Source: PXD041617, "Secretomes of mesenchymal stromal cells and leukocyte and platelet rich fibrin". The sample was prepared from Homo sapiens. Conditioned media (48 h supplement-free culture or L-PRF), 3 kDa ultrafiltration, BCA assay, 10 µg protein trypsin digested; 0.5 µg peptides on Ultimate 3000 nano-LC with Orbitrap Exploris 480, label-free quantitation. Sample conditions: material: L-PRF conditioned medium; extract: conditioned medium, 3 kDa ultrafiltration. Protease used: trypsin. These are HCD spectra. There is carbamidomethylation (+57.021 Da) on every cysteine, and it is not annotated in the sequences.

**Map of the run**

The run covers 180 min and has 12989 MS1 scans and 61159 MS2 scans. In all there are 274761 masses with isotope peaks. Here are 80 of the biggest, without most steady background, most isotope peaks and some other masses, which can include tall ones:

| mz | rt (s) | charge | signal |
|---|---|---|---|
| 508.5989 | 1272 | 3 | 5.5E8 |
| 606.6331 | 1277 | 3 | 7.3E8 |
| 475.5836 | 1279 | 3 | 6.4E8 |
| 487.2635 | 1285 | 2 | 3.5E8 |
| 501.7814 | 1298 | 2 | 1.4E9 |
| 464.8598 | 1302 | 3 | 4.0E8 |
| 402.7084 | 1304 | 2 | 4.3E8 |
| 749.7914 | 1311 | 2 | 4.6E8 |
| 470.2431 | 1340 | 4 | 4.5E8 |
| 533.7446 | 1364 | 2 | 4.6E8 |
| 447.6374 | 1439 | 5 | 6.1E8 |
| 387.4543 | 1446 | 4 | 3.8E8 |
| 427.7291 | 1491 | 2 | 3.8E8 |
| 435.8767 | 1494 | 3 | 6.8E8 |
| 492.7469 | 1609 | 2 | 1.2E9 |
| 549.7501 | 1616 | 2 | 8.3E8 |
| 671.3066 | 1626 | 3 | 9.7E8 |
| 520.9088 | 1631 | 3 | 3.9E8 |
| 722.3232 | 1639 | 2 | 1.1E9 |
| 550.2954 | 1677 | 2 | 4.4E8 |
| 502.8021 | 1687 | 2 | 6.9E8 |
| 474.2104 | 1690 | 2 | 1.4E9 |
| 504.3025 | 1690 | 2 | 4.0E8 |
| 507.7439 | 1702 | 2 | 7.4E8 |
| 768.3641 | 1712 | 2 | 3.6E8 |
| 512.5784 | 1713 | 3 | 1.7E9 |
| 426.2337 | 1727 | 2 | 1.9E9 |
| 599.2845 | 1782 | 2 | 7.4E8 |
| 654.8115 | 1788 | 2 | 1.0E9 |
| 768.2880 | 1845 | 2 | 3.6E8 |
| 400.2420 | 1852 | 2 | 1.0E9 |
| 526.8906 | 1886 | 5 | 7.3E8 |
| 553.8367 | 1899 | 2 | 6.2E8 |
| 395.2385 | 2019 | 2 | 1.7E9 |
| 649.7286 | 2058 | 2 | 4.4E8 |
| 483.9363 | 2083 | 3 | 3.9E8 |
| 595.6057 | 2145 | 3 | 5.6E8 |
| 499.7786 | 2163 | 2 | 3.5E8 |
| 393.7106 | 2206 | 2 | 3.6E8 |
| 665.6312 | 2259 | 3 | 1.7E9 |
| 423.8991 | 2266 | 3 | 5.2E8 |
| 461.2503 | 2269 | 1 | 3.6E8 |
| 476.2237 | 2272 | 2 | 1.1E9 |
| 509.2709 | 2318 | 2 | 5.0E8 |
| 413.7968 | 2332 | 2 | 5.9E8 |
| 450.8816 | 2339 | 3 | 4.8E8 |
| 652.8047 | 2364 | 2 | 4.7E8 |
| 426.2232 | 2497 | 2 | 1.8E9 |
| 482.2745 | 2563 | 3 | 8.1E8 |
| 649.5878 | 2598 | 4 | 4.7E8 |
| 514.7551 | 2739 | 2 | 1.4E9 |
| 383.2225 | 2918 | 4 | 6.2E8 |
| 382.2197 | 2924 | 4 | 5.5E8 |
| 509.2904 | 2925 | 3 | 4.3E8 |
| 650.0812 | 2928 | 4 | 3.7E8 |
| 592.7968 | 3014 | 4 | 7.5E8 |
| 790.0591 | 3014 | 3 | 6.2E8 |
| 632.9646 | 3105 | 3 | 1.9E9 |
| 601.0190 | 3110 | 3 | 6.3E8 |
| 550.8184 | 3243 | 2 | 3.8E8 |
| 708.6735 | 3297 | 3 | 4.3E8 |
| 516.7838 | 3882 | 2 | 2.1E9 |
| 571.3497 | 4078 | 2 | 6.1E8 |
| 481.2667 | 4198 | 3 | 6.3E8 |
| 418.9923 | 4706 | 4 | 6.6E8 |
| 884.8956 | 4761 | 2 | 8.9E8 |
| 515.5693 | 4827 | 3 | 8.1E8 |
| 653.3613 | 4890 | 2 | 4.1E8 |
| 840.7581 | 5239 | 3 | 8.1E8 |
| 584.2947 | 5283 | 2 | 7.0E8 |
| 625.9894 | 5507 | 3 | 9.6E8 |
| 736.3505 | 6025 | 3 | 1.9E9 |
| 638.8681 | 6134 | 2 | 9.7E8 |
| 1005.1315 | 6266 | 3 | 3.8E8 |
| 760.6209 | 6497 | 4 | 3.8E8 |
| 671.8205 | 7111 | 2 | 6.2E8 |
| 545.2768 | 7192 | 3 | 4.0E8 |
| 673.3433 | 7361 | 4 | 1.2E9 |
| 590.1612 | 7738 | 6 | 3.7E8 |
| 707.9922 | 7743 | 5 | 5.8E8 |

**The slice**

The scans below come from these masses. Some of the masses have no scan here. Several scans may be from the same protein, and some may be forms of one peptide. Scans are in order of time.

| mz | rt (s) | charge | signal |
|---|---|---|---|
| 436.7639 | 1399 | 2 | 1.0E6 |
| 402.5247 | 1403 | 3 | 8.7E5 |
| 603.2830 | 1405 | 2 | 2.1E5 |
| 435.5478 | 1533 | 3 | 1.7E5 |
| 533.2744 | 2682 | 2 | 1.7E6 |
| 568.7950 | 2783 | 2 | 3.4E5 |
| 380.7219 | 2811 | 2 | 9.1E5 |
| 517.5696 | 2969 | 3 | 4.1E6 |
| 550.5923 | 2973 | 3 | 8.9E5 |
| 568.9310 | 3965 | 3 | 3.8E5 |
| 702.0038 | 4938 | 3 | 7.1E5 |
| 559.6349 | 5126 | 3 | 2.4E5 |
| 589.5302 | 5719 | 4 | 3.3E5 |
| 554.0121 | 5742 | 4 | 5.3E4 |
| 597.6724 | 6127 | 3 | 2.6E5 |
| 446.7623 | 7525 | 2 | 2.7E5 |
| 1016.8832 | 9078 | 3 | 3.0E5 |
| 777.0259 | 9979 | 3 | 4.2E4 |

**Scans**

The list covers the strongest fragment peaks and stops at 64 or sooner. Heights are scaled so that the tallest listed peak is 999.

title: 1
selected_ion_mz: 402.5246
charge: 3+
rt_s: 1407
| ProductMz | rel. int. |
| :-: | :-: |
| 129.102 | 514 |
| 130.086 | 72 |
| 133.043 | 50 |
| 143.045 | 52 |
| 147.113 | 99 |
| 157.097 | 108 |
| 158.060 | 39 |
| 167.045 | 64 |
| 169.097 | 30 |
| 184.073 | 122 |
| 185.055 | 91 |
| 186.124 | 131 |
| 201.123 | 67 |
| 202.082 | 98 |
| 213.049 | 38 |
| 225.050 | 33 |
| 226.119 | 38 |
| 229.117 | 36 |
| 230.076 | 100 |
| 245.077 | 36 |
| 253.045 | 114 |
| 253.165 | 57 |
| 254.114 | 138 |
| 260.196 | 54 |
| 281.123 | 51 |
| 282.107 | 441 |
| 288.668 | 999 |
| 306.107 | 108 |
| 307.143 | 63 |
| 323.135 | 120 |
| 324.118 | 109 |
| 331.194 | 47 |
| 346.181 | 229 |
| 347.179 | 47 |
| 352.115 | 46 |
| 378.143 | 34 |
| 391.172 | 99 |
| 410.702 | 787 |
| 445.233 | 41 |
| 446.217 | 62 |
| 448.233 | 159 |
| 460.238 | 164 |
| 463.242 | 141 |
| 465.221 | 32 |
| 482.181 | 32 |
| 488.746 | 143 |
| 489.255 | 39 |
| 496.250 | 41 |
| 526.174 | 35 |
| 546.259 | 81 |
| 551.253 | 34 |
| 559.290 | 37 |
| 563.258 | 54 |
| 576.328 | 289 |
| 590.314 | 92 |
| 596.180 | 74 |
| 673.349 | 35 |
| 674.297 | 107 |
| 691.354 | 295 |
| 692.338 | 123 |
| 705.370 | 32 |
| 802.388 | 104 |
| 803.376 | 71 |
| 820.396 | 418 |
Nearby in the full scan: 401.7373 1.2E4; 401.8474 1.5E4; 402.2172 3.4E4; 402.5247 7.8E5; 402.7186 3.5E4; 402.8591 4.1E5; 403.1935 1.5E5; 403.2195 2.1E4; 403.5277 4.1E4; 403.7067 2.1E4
Fragment ions: y1 147.113, y2 307.143, y3 463.242, y4 576.328, y4^2 288.668, y5 691.354, y5^2 346.181, y6 820.396, y6^2 410.702, y7^2 460.238, y8^2 488.746, y9^2 546.259, b2 230.076, y1-18 129.102, y1-17 130.086, y3-18 445.233, y3-17 446.217, y5-18 673.349, y6-18 802.388, y6-17 803.376, b2-17 213.049, a2 202.082, internal GV 157.097, internal VE-28 201.123, internal VE 229.117, internal ED 245.077, imm(C(cam)) 133.043
Best match: NDGVEDLRCK
Probability: 99%

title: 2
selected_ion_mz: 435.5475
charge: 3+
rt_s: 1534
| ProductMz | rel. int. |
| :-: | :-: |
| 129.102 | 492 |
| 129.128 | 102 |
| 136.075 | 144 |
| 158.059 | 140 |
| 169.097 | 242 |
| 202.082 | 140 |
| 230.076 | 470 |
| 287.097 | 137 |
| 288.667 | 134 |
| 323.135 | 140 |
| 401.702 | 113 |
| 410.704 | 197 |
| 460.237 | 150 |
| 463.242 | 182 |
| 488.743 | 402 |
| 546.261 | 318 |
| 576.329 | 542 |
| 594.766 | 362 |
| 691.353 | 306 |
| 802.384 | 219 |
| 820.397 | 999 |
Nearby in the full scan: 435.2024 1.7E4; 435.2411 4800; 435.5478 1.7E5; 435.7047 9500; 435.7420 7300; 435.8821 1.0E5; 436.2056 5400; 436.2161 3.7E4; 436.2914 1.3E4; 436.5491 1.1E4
Against scan 1, the neutral mass is about 99.07 Da heavier. The peaks in common include that scan's y4, y4^2, y5, y6, y6^2, y7^2, y8^2 and y9^2.
Fragment ions: y3 463.242, y4 576.329, y4^2 288.667, y5 691.353, y6 820.397, y6^2 410.704, y7^2 460.237, y8^2 488.743, y9^2 546.261, y1-18 129.102, y6-18 802.384, y6-18^2 401.702, y10-17^2 594.766, internal ND-28 202.082, internal ND 230.076, internal NDG 287.097
Best match: VNDGVEDLRCK
Probability: 99%

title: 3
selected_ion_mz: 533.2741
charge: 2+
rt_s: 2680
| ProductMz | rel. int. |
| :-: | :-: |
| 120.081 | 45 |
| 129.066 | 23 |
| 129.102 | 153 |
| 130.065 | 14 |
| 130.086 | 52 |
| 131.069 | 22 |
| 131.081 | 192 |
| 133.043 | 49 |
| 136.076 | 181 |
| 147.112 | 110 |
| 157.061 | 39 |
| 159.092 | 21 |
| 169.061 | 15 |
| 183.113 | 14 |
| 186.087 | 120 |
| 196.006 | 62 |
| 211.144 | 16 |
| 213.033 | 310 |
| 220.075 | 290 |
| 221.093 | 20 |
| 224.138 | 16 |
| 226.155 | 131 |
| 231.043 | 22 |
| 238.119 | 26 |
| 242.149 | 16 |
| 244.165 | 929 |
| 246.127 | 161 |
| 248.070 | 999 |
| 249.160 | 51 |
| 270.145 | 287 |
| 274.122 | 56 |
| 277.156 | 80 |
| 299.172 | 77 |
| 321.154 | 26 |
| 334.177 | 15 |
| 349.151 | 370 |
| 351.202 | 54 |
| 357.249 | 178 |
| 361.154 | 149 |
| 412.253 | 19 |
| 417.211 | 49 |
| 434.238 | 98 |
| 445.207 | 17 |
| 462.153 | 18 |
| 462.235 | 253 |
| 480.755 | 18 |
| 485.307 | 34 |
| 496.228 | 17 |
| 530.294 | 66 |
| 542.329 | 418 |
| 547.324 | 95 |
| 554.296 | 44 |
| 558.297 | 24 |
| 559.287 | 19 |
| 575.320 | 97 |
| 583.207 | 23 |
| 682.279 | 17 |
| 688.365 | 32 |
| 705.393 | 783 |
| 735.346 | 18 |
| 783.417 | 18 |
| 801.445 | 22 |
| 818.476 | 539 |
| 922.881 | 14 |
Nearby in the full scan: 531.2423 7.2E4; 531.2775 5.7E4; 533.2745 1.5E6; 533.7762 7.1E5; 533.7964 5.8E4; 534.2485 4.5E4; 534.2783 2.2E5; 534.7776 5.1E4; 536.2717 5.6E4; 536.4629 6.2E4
Fragment ions: y1 147.112, y2 244.165, y3 357.249, y4 485.307, y5 542.329, y6 705.393, y7 818.476, b2 248.070, b3 361.154, y1-18 129.102, y1-17 130.086, y2-18 226.155, y6-17 688.365, y7-17 801.445, a2 220.075, internal GQ 186.087, internal LP 211.144, internal YG 221.093, internal QL 242.149, internal CL-28 246.127, internal LY-28 249.160, internal CL 274.122, internal LY 277.156, internal GQL 299.172, internal LYG 334.177, internal YGQ 349.151, internal LYGQ 462.235, imm(C(cam)) 133.043, imm(Y) 136.076
Best match: SCLYGQLPK
Probability: 99%

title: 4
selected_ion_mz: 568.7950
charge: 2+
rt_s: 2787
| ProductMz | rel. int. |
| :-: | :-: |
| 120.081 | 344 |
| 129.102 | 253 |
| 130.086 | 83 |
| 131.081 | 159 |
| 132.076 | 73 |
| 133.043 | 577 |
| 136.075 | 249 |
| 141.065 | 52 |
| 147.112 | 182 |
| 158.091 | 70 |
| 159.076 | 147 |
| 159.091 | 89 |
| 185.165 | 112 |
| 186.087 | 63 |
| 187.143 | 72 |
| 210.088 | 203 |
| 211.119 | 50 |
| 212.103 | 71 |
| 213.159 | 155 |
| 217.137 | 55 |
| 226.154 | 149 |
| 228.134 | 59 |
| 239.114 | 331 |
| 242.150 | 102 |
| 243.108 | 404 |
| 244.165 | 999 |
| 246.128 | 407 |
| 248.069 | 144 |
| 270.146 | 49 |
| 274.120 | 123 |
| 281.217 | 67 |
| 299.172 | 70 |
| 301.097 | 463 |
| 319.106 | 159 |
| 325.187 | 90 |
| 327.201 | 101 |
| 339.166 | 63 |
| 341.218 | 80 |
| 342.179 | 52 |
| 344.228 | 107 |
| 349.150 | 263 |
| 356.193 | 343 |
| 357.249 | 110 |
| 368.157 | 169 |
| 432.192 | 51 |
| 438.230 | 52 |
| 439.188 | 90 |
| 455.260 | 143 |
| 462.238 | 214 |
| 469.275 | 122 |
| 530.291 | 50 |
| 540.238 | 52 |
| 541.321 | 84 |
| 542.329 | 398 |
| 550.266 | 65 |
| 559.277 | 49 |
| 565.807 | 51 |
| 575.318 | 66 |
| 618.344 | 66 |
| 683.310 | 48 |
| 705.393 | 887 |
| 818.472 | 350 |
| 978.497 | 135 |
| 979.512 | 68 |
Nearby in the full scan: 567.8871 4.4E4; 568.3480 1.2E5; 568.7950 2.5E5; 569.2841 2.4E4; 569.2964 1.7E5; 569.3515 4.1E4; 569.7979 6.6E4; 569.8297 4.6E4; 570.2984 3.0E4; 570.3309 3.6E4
Against scan 3, this peptide measures about 71.04 Da heavier. Shared peaks include scan 3's y1, y2, y3, y5, y6 and y7. Shifted by that mass: that scan's b2 to 319.106 (b3 here), b3 to 432.192 (b4 here).
Fragment ions: y1 147.112, y2 244.165, y3 357.249, y5 542.329, y6 705.393, y7 818.472, y8 978.497, b2 159.076, b3 319.106, b4 432.192, y1-18 129.102, y1-17 130.086, y2-18 226.154, b2-18 141.065, b3-18 301.097, a2 131.081, internal GQ-28 158.091, internal GQ 186.087, internal QL 242.150, internal CL-28 246.128, internal SC 248.069, internal CL 274.120, internal GQL 299.172, internal YGQ 349.150, imm(C(cam)) 133.043, imm(Y) 136.075
Best match: ASCLYGQLPK
Probability: 99%

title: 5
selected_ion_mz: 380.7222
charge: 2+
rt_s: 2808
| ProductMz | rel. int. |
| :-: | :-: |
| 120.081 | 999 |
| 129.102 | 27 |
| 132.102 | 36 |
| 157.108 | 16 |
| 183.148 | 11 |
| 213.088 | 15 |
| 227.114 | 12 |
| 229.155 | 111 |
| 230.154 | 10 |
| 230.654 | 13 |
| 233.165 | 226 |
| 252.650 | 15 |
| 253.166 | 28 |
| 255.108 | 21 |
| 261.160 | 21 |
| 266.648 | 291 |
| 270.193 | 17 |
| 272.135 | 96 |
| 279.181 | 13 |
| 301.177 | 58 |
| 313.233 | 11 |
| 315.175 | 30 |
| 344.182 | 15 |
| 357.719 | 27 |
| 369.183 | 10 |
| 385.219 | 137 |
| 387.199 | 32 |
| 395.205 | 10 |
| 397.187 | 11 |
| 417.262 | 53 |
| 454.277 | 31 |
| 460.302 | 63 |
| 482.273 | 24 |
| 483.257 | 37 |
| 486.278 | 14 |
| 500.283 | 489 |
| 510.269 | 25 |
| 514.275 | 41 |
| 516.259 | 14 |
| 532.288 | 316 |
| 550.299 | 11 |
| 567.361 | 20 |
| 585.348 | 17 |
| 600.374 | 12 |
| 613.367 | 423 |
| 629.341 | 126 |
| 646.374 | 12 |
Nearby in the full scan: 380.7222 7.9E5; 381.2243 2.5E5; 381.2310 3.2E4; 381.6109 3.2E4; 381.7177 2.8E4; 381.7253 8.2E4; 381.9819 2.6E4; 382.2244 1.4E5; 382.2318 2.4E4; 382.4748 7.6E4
Fragment ions: y1 132.102, y2 229.155, b4 385.219, b5 532.288, b5^2 266.648, b6 629.341, b6^2 315.175, b5-18 514.275, imm(F) 120.081
Best match: QGAKFPI
Probability: 60%

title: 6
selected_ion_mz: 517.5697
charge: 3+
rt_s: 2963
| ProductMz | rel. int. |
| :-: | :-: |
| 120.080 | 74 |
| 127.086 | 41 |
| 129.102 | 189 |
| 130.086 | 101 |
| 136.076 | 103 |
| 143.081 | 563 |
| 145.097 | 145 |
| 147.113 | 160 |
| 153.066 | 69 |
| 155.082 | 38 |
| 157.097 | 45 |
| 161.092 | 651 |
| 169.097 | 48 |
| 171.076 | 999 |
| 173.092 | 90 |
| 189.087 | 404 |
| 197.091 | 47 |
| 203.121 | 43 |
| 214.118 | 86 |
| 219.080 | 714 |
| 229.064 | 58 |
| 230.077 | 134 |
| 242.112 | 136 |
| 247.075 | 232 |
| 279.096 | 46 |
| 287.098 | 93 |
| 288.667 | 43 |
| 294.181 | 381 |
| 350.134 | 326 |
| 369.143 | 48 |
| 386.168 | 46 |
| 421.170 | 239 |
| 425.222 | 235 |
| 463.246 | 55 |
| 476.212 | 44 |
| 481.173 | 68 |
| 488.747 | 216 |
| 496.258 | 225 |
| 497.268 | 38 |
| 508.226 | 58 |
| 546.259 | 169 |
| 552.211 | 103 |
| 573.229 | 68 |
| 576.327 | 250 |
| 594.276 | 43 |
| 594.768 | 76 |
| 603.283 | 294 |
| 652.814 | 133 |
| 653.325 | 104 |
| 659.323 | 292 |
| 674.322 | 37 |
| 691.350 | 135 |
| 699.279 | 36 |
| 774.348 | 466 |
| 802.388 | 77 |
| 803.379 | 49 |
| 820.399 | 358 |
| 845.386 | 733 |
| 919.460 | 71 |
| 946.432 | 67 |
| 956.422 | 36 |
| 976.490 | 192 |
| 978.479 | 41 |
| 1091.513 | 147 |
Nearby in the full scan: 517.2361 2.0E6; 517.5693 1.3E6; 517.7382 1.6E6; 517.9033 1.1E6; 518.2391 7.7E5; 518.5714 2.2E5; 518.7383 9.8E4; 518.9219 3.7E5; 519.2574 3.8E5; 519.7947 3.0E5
Relative to scan 2, the neutral mass is about 246.07 Da heavier. Recurring here: scan 2's y3, y4, y4^2, y5, y6, y8^2 and y9^2.
Fragment ions: y1 147.113, y3 463.246, y4 576.327, y4^2 288.667, y5 691.350, y6 820.399, y7 919.460, y8 976.490, y8^2 488.747, y9 1091.513, y9^2 546.259, y10^2 603.283, y11^2 652.814, b2 247.075, y1-18 129.102, y1-17 130.086, y5-17 674.322, y6-18 802.388, y6-17 803.379, y10-18^2 594.276, y10-17^2 594.768, b2-18 229.064, a2 219.080, internal NDG 287.098, internal VNDG 386.168
Best match: DMVNDGVEDLRCK
Probability: 99%

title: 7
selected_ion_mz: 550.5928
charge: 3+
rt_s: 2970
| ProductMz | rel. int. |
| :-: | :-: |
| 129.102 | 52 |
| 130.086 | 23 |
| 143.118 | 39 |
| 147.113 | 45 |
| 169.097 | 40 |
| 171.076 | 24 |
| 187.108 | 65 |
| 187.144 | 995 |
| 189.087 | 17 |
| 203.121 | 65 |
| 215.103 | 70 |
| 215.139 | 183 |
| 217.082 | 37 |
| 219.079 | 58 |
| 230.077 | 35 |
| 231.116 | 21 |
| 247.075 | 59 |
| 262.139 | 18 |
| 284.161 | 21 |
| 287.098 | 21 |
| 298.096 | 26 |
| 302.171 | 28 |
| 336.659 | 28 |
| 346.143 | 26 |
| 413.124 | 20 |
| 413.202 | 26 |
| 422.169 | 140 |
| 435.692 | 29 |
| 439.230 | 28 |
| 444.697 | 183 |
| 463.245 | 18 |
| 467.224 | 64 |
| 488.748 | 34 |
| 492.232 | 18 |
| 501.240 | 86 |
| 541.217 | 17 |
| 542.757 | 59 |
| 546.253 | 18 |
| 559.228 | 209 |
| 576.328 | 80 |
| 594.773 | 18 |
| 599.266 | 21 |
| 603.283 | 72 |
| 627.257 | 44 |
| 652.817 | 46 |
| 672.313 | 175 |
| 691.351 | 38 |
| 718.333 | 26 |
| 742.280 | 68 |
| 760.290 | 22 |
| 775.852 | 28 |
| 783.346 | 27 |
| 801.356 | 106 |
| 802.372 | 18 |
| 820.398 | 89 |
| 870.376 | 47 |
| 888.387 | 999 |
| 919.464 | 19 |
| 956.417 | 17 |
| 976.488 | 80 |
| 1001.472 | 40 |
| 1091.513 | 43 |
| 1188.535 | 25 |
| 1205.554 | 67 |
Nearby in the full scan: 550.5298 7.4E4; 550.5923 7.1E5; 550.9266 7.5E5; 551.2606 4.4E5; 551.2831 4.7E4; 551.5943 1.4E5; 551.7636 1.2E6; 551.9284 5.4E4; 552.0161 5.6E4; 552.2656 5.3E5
Against scan 6, the neutral mass is about 99.07 Da heavier. Recurring here: scan 6's y5, y6, y7, y8, y8^2, y9, y10^2 and y11^2. Moved by the same mass: that scan's b2 to 346.143 (b3 here).
Fragment ions: y1 147.113, y3 463.245, y4 576.328, y5 691.351, y6 820.398, y7 919.464, y8 976.488, y8^2 488.748, y9 1091.513, y10 1205.554, y10^2 603.283, y11^2 652.817, y12^2 718.333, y13^2 775.852, b2 215.103, b3 346.143, b12^2 672.313, y1-18 129.102, y1-17 130.086, y10-17 1188.535, y10-17^2 594.773, a2 187.108, internal NDG 287.098
Best match: VDMVNDGVEDLRCK
Probability: 99%

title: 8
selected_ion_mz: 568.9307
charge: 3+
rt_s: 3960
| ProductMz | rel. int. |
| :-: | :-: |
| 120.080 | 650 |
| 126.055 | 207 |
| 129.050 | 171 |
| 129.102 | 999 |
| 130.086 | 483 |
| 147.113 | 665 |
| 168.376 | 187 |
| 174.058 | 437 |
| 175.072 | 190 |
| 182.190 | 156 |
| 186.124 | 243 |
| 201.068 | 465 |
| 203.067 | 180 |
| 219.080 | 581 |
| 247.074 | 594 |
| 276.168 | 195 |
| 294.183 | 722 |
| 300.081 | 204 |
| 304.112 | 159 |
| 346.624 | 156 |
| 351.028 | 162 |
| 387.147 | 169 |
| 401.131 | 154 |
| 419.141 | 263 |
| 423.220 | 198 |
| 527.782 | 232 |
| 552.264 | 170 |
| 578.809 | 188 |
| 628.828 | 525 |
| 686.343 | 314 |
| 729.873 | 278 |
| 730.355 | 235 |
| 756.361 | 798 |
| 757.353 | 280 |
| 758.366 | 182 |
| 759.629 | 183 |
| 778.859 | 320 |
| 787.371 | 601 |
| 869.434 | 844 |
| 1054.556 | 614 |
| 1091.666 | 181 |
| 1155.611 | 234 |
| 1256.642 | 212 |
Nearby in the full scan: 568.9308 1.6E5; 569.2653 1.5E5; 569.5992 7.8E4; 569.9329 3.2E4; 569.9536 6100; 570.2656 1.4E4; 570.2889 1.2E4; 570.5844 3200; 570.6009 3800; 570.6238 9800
Fragment ions: y1 147.113, y2 294.183, y3 423.220, y4 552.264, y6 756.361, y7 869.434, y9 1054.556, y9^2 527.782, y10 1155.611, y11 1256.642, y11^2 628.828, y12^2 686.343, y14^2 787.371, b2 247.074, y1-18 129.102, y1-17 130.086, y2-18 276.168, y14-17^2 778.859, a2 219.080, internal DS-28 175.072, internal GK 186.124, internal DS 203.067, internal SDT 304.112, internal DSDT 419.141, imm(F) 120.080
Best match: MDSDTTGKLGFEEFK
Probability: 99%

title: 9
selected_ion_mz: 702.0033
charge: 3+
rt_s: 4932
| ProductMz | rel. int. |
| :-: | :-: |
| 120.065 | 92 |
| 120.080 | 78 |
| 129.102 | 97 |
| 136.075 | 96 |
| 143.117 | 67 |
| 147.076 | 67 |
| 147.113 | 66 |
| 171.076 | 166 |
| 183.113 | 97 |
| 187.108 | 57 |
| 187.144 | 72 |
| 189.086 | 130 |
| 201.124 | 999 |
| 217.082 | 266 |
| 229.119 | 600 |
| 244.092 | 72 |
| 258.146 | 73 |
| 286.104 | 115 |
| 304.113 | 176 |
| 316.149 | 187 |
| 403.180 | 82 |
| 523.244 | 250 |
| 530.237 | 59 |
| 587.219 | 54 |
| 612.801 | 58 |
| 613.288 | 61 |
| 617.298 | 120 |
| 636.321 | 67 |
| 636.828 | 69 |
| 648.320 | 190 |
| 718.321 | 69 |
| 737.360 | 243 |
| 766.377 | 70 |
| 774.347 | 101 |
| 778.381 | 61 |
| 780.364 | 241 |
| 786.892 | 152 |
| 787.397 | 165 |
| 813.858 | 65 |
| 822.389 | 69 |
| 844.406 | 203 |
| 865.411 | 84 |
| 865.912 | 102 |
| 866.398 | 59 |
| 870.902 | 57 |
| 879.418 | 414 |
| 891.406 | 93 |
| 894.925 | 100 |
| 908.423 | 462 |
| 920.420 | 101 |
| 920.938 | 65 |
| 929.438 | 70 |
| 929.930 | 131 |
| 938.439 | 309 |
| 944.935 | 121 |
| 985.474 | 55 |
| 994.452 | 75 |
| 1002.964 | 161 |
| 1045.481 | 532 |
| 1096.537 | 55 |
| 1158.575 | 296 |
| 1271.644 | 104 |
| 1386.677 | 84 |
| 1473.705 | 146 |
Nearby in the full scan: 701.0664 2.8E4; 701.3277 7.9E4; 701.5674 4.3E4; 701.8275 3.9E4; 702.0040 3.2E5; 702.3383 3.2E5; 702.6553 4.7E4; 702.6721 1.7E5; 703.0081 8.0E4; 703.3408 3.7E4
Fragment ions: y1 147.076, y5 617.298, y6 780.364, y7 908.423, y8 1045.481, y8^2 523.244, y9 1158.575, y10 1271.644, y10^2 636.321, y11 1386.677, y12 1473.705, y12^2 737.360, y13^2 786.892, y14^2 844.406, y15^2 894.925, y16^2 938.439, y17^2 1002.964, b2 229.119, b3 316.149, b7 718.321, b14^2 822.389, y2-17 244.092, y7-17 891.406, y13-17^2 778.381, y16-18^2 929.438, y16-17^2 929.930, y17-17^2 994.452, b6-18 613.288, a2 201.124, internal ST-18 171.076, internal VS 187.108, internal ST 189.086, internal ES 217.082, internal STD-18 286.104, internal STD 304.113, internal STDV 403.180, imm(Y) 136.075, y10^2 iso1 636.828, y13^2 iso1 787.397
Best match: VESTDVSDLLHQYREANQ
Probability: 99%

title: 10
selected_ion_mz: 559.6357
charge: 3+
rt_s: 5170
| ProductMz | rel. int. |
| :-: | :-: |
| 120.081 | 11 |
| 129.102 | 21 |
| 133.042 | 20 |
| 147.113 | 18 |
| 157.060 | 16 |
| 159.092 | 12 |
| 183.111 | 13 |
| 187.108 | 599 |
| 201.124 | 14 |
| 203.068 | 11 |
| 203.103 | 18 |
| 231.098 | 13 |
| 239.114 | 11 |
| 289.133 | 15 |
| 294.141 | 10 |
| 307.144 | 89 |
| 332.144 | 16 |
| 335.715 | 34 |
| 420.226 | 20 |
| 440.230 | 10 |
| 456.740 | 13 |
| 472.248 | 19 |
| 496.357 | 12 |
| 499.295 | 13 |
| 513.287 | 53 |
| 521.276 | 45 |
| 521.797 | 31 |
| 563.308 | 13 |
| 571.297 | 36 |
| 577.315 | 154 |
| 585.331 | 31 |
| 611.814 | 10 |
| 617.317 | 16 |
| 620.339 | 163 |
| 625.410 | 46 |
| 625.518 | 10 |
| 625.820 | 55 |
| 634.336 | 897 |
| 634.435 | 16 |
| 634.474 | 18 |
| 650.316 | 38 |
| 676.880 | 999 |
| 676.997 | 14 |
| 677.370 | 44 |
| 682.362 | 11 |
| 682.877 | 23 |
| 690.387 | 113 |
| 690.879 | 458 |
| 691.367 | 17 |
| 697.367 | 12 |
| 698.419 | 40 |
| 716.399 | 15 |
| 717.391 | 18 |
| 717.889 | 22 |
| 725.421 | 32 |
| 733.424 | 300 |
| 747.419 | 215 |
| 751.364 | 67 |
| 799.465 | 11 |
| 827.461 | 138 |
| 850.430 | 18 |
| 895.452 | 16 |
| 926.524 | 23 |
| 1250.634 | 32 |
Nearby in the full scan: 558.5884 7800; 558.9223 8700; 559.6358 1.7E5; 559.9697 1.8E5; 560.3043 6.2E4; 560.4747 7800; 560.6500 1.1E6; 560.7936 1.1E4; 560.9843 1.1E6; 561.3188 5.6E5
Fragment ions: y1 147.113, y2 307.144, y3 420.226, y4 521.276, y5 650.316, y6 751.364, y7 850.430, b2 203.068, b4 472.248, b5 585.331, b6 698.419, b7 827.461, b8 926.524, y1-18 129.102, y2-18 289.133, b11-18^2 620.339, b12-18^2 676.880, b12-17^2 677.370, a7 799.465, internal TET 332.144, internal LRLI 496.357, imm(C(cam)) 133.042
Best match: SDLRLIEVTETICK
Probability: 99%

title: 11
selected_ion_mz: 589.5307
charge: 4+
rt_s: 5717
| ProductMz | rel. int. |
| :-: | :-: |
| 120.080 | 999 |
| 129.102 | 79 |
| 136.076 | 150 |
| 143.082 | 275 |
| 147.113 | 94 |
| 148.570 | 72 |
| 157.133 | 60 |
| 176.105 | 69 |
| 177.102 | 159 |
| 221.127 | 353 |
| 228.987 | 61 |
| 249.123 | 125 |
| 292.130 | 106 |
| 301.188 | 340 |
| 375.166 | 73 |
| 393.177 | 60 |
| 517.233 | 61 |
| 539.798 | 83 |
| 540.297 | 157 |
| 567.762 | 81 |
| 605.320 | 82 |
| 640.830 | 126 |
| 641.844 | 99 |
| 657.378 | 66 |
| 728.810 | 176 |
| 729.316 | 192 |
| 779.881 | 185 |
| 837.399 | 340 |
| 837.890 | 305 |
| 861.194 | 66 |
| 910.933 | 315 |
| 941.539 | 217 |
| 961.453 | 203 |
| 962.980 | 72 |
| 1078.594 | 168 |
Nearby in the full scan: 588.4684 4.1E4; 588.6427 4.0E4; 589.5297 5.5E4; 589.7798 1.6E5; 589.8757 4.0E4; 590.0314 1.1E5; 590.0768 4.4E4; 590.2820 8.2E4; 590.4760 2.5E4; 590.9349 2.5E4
Fragment ions: y1 147.113, y3 301.188, y8 941.539, y9 1078.594, y9^2 539.798, y10^2 605.320, y13^2 779.881, y14^2 837.399, y15^2 910.933, y16^2 961.453, b2 143.082, y1-18 129.102, internal FT-28 221.127, internal FT 249.123, internal SGF 292.130, internal SGFT 393.177, imm(F) 120.080, imm(Y) 136.076
Best match: AASGFTFDDYAMHWVRQAPGK
Probability: 99%

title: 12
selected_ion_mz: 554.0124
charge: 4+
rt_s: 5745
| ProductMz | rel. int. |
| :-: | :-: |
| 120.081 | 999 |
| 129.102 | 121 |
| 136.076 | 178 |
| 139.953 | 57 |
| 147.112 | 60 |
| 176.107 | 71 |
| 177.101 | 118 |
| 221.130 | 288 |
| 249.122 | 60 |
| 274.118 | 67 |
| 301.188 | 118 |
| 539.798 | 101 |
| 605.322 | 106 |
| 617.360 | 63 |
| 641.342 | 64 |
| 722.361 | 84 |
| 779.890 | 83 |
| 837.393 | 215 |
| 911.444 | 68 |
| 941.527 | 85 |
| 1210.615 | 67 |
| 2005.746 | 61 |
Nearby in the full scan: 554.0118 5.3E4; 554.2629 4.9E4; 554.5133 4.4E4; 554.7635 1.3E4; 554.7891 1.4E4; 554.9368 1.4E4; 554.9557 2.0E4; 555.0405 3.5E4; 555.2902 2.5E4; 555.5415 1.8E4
Relative to scan 11, this peptide measures about 142.07 Da lighter. Shared peaks include that scan's y1, y3, y8, y9^2, y10^2, y13^2 and y14^2.
Fragment ions: y1 147.112, y3 301.188, y8 941.527, y9^2 539.798, y10^2 605.322, y12^2 722.361, y13^2 779.890, y14^2 837.393, y1-18 129.102, b3-18 274.118, internal FT-28 221.130, internal FT 249.122, imm(F) 120.081, imm(Y) 136.076
Best match: SGFTFDDYAMHWVRQAPGK
Probability: 90%

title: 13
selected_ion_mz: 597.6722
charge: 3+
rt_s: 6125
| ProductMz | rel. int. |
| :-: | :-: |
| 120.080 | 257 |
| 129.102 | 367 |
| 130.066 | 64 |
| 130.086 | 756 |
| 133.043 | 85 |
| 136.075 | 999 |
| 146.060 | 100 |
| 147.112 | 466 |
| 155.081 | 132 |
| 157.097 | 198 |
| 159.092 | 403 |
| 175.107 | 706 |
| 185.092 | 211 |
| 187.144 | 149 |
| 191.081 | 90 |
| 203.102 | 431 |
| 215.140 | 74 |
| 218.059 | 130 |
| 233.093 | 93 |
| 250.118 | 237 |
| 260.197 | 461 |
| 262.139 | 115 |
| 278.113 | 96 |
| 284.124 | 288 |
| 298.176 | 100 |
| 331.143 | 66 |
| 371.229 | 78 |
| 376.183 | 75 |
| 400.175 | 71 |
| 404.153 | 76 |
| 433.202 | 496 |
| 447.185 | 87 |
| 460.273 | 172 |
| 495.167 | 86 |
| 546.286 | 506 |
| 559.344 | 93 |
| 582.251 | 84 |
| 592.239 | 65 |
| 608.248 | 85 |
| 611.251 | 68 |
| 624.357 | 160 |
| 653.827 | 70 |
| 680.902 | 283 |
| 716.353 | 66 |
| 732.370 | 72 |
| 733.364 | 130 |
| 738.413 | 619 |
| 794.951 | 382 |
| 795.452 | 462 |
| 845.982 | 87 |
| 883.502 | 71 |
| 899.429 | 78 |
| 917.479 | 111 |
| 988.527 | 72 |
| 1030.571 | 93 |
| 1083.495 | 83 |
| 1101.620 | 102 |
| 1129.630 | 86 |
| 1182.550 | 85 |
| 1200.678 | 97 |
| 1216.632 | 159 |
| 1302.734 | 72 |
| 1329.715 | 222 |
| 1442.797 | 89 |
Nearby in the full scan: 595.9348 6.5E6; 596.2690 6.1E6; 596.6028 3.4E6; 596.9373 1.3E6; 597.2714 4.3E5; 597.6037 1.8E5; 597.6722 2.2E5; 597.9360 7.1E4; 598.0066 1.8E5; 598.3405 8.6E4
Fragment ions: y1 147.112, y2 260.197, y4 460.273, y5 559.344, y11^2 624.357, y12^2 680.902, y13^2 738.413, y14^2 794.951, b2 203.102, y1-18 129.102, y1-17 130.086, y3-18 371.229, b2-18 185.092, b3-18 298.176, a2 175.107, internal TL-28 187.144, internal TL 215.140, imm(F) 120.080, y14^2 iso1 795.452
Best match: TTLDIVRANTFVAELK
Probability: 99%

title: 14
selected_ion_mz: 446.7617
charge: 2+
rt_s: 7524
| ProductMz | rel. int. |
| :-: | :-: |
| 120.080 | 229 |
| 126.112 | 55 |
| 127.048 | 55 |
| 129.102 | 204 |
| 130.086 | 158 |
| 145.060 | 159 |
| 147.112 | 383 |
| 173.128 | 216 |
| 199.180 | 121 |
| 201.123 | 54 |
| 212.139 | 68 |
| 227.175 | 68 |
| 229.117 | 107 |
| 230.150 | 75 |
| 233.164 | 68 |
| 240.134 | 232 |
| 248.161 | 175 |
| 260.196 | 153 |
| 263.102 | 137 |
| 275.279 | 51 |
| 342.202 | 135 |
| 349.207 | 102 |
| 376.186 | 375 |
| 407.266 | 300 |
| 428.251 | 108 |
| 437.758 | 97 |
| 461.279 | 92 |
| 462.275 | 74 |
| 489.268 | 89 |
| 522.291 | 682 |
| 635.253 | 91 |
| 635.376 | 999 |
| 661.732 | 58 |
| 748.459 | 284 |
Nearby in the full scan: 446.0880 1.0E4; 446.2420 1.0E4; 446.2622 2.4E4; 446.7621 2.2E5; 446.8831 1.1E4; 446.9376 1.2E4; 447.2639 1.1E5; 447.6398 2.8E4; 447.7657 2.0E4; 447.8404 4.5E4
Fragment ions: y1 147.112, y2 260.196, y3 407.266, y4 522.291, y5 635.376, y6 748.459, b2 145.060, y1-18 129.102, y1-17 130.086, b2-18 127.048, b3-18 240.134, a3 230.150, prec-18^2 437.758, internal SL-28 173.128, internal LL-28 199.180, internal SL 201.123, internal LL 227.175, internal LD 229.117, internal DF 263.102, internal LLD 342.202, internal LDF 376.186, internal LLDF 489.268, imm(F) 120.080
Best match: GSLLDFLK
Probability: 99%

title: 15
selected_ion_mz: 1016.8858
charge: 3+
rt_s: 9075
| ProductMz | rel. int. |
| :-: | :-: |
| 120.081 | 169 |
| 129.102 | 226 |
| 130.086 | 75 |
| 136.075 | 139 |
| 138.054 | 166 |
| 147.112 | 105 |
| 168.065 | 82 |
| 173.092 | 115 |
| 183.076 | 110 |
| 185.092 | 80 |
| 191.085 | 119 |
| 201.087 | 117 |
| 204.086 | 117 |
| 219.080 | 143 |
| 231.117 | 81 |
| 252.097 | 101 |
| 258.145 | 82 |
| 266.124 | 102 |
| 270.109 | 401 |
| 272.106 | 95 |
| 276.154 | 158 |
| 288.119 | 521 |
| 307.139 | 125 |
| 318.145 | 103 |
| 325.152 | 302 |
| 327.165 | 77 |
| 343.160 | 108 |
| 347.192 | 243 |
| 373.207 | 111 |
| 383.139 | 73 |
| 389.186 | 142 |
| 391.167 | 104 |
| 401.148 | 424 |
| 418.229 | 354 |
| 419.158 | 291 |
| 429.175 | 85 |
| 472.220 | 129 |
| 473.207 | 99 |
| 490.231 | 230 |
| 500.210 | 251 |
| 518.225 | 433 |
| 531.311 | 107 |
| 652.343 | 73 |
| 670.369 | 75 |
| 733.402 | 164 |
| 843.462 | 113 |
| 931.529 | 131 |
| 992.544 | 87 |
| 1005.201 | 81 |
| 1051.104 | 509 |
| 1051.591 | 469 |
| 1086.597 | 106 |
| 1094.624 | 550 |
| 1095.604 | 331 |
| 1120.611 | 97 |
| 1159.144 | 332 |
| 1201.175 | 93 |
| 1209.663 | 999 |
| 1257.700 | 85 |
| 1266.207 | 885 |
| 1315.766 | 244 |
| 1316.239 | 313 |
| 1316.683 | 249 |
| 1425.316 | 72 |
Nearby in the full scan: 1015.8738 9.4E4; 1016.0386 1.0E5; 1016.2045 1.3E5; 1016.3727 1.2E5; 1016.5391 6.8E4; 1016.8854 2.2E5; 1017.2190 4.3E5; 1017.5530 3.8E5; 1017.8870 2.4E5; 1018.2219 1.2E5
Fragment ions: y1 147.112, y2 276.154, y3 347.192, y4 418.229, y5 531.311, y7 733.402, y16^2 931.529, y19^2 1051.104, y20^2 1094.624, y21^2 1159.144, y22^2 1209.663, y23^2 1266.207, b2 201.087, b3 288.119, b4 419.158, b5 518.225, y1-18 129.102, y1-17 130.086, y2-18 258.145, y23-17^2 1257.700, b2-18 183.076, b3-18 270.109, b4-18 401.148, b5-18 500.210, a2 173.092, a4 391.167, a5 490.231, internal SP 185.092, internal SM-28 191.085, internal SM 219.080, internal MV 231.117, internal SPAA 327.165, internal ASMV 389.186, imm(Y) 136.075
Best match: EASMVITESPAALQLRYLQTLTTIAAEK
Probability: 99%

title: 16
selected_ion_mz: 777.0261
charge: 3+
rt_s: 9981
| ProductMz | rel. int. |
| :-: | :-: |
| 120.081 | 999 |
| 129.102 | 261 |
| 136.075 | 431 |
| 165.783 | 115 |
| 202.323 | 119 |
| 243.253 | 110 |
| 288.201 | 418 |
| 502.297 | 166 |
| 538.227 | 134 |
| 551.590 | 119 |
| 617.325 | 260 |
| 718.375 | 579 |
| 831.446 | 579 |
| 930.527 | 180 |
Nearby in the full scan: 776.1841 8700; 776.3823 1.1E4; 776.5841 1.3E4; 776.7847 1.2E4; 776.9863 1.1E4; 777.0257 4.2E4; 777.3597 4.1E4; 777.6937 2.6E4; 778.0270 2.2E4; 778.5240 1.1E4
Fragment ions: y2 288.201, y4 502.297, y5 617.325, y6 718.375, y7 831.446, y8 930.527, imm(F) 120.081, imm(Y) 136.075
Best match: EYGMTYNDFFMVLTDVDLR
Probability: 90%

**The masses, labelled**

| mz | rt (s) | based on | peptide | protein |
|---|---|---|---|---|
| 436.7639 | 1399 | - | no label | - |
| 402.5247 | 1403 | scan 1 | NDGVEDLRCK | GSTP1 |
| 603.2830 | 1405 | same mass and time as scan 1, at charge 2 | NDGVEDLRCK | GSTP1 |
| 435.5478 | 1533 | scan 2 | VNDGVEDLRCK | GSTP1 |
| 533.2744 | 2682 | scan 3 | SCLYGQLPK | GSTP1 |
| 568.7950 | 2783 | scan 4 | ASCLYGQLPK | GSTP1 |
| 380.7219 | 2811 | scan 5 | QGAKFPI (uncertain) | SRC (or a close relative), if the peptide is right |
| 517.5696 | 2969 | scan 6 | DMVNDGVEDLRCK | GSTP1 |
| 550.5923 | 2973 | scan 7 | VDMVNDGVEDLRCK | GSTP1 |
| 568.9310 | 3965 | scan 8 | MDSDTTGKLGFEEFK | CAPNS1 (or a close relative) |
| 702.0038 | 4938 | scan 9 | VESTDVSDLLHQYREANQ | PSMB8 |
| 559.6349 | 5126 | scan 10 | SDLRLIEVTETICK | CNPY3 |
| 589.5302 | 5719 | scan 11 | AASGFTFDDYAMHWVRQAPGK | IGHV3-43D (or a close relative) |
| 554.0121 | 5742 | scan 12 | SGFTFDDYAMHWVRQAPGK | IGHV3-43D (or a close relative) |
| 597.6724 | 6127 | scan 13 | TTLDIVRANTFVAELK | MDH2 |
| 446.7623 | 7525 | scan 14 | GSLLDFLK | SRC (or a close relative) |
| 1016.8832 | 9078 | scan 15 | EASMVITESPAALQLRYLQTLTTIAAEK | STOM |
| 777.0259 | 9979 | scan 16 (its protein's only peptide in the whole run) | EYGMTYNDFFMVLTDVDLR | CCDC80 (rests on one peptide) |

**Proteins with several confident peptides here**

- Scans 1, 2, 3, 4, 6 and 7: 6 peptides of Glutathione S-transferase P (GSTP1, P09211). These scans cover residues 46-55 and 90-103 of its 210 residues.
- Scans 11 and 12: 2 peptides of Immunoglobulin heavy variable 3-43D (IGHV3-43D, P0DP04). These scans cover residues 42-62 of its 118 residues. Each could also come from a close relative.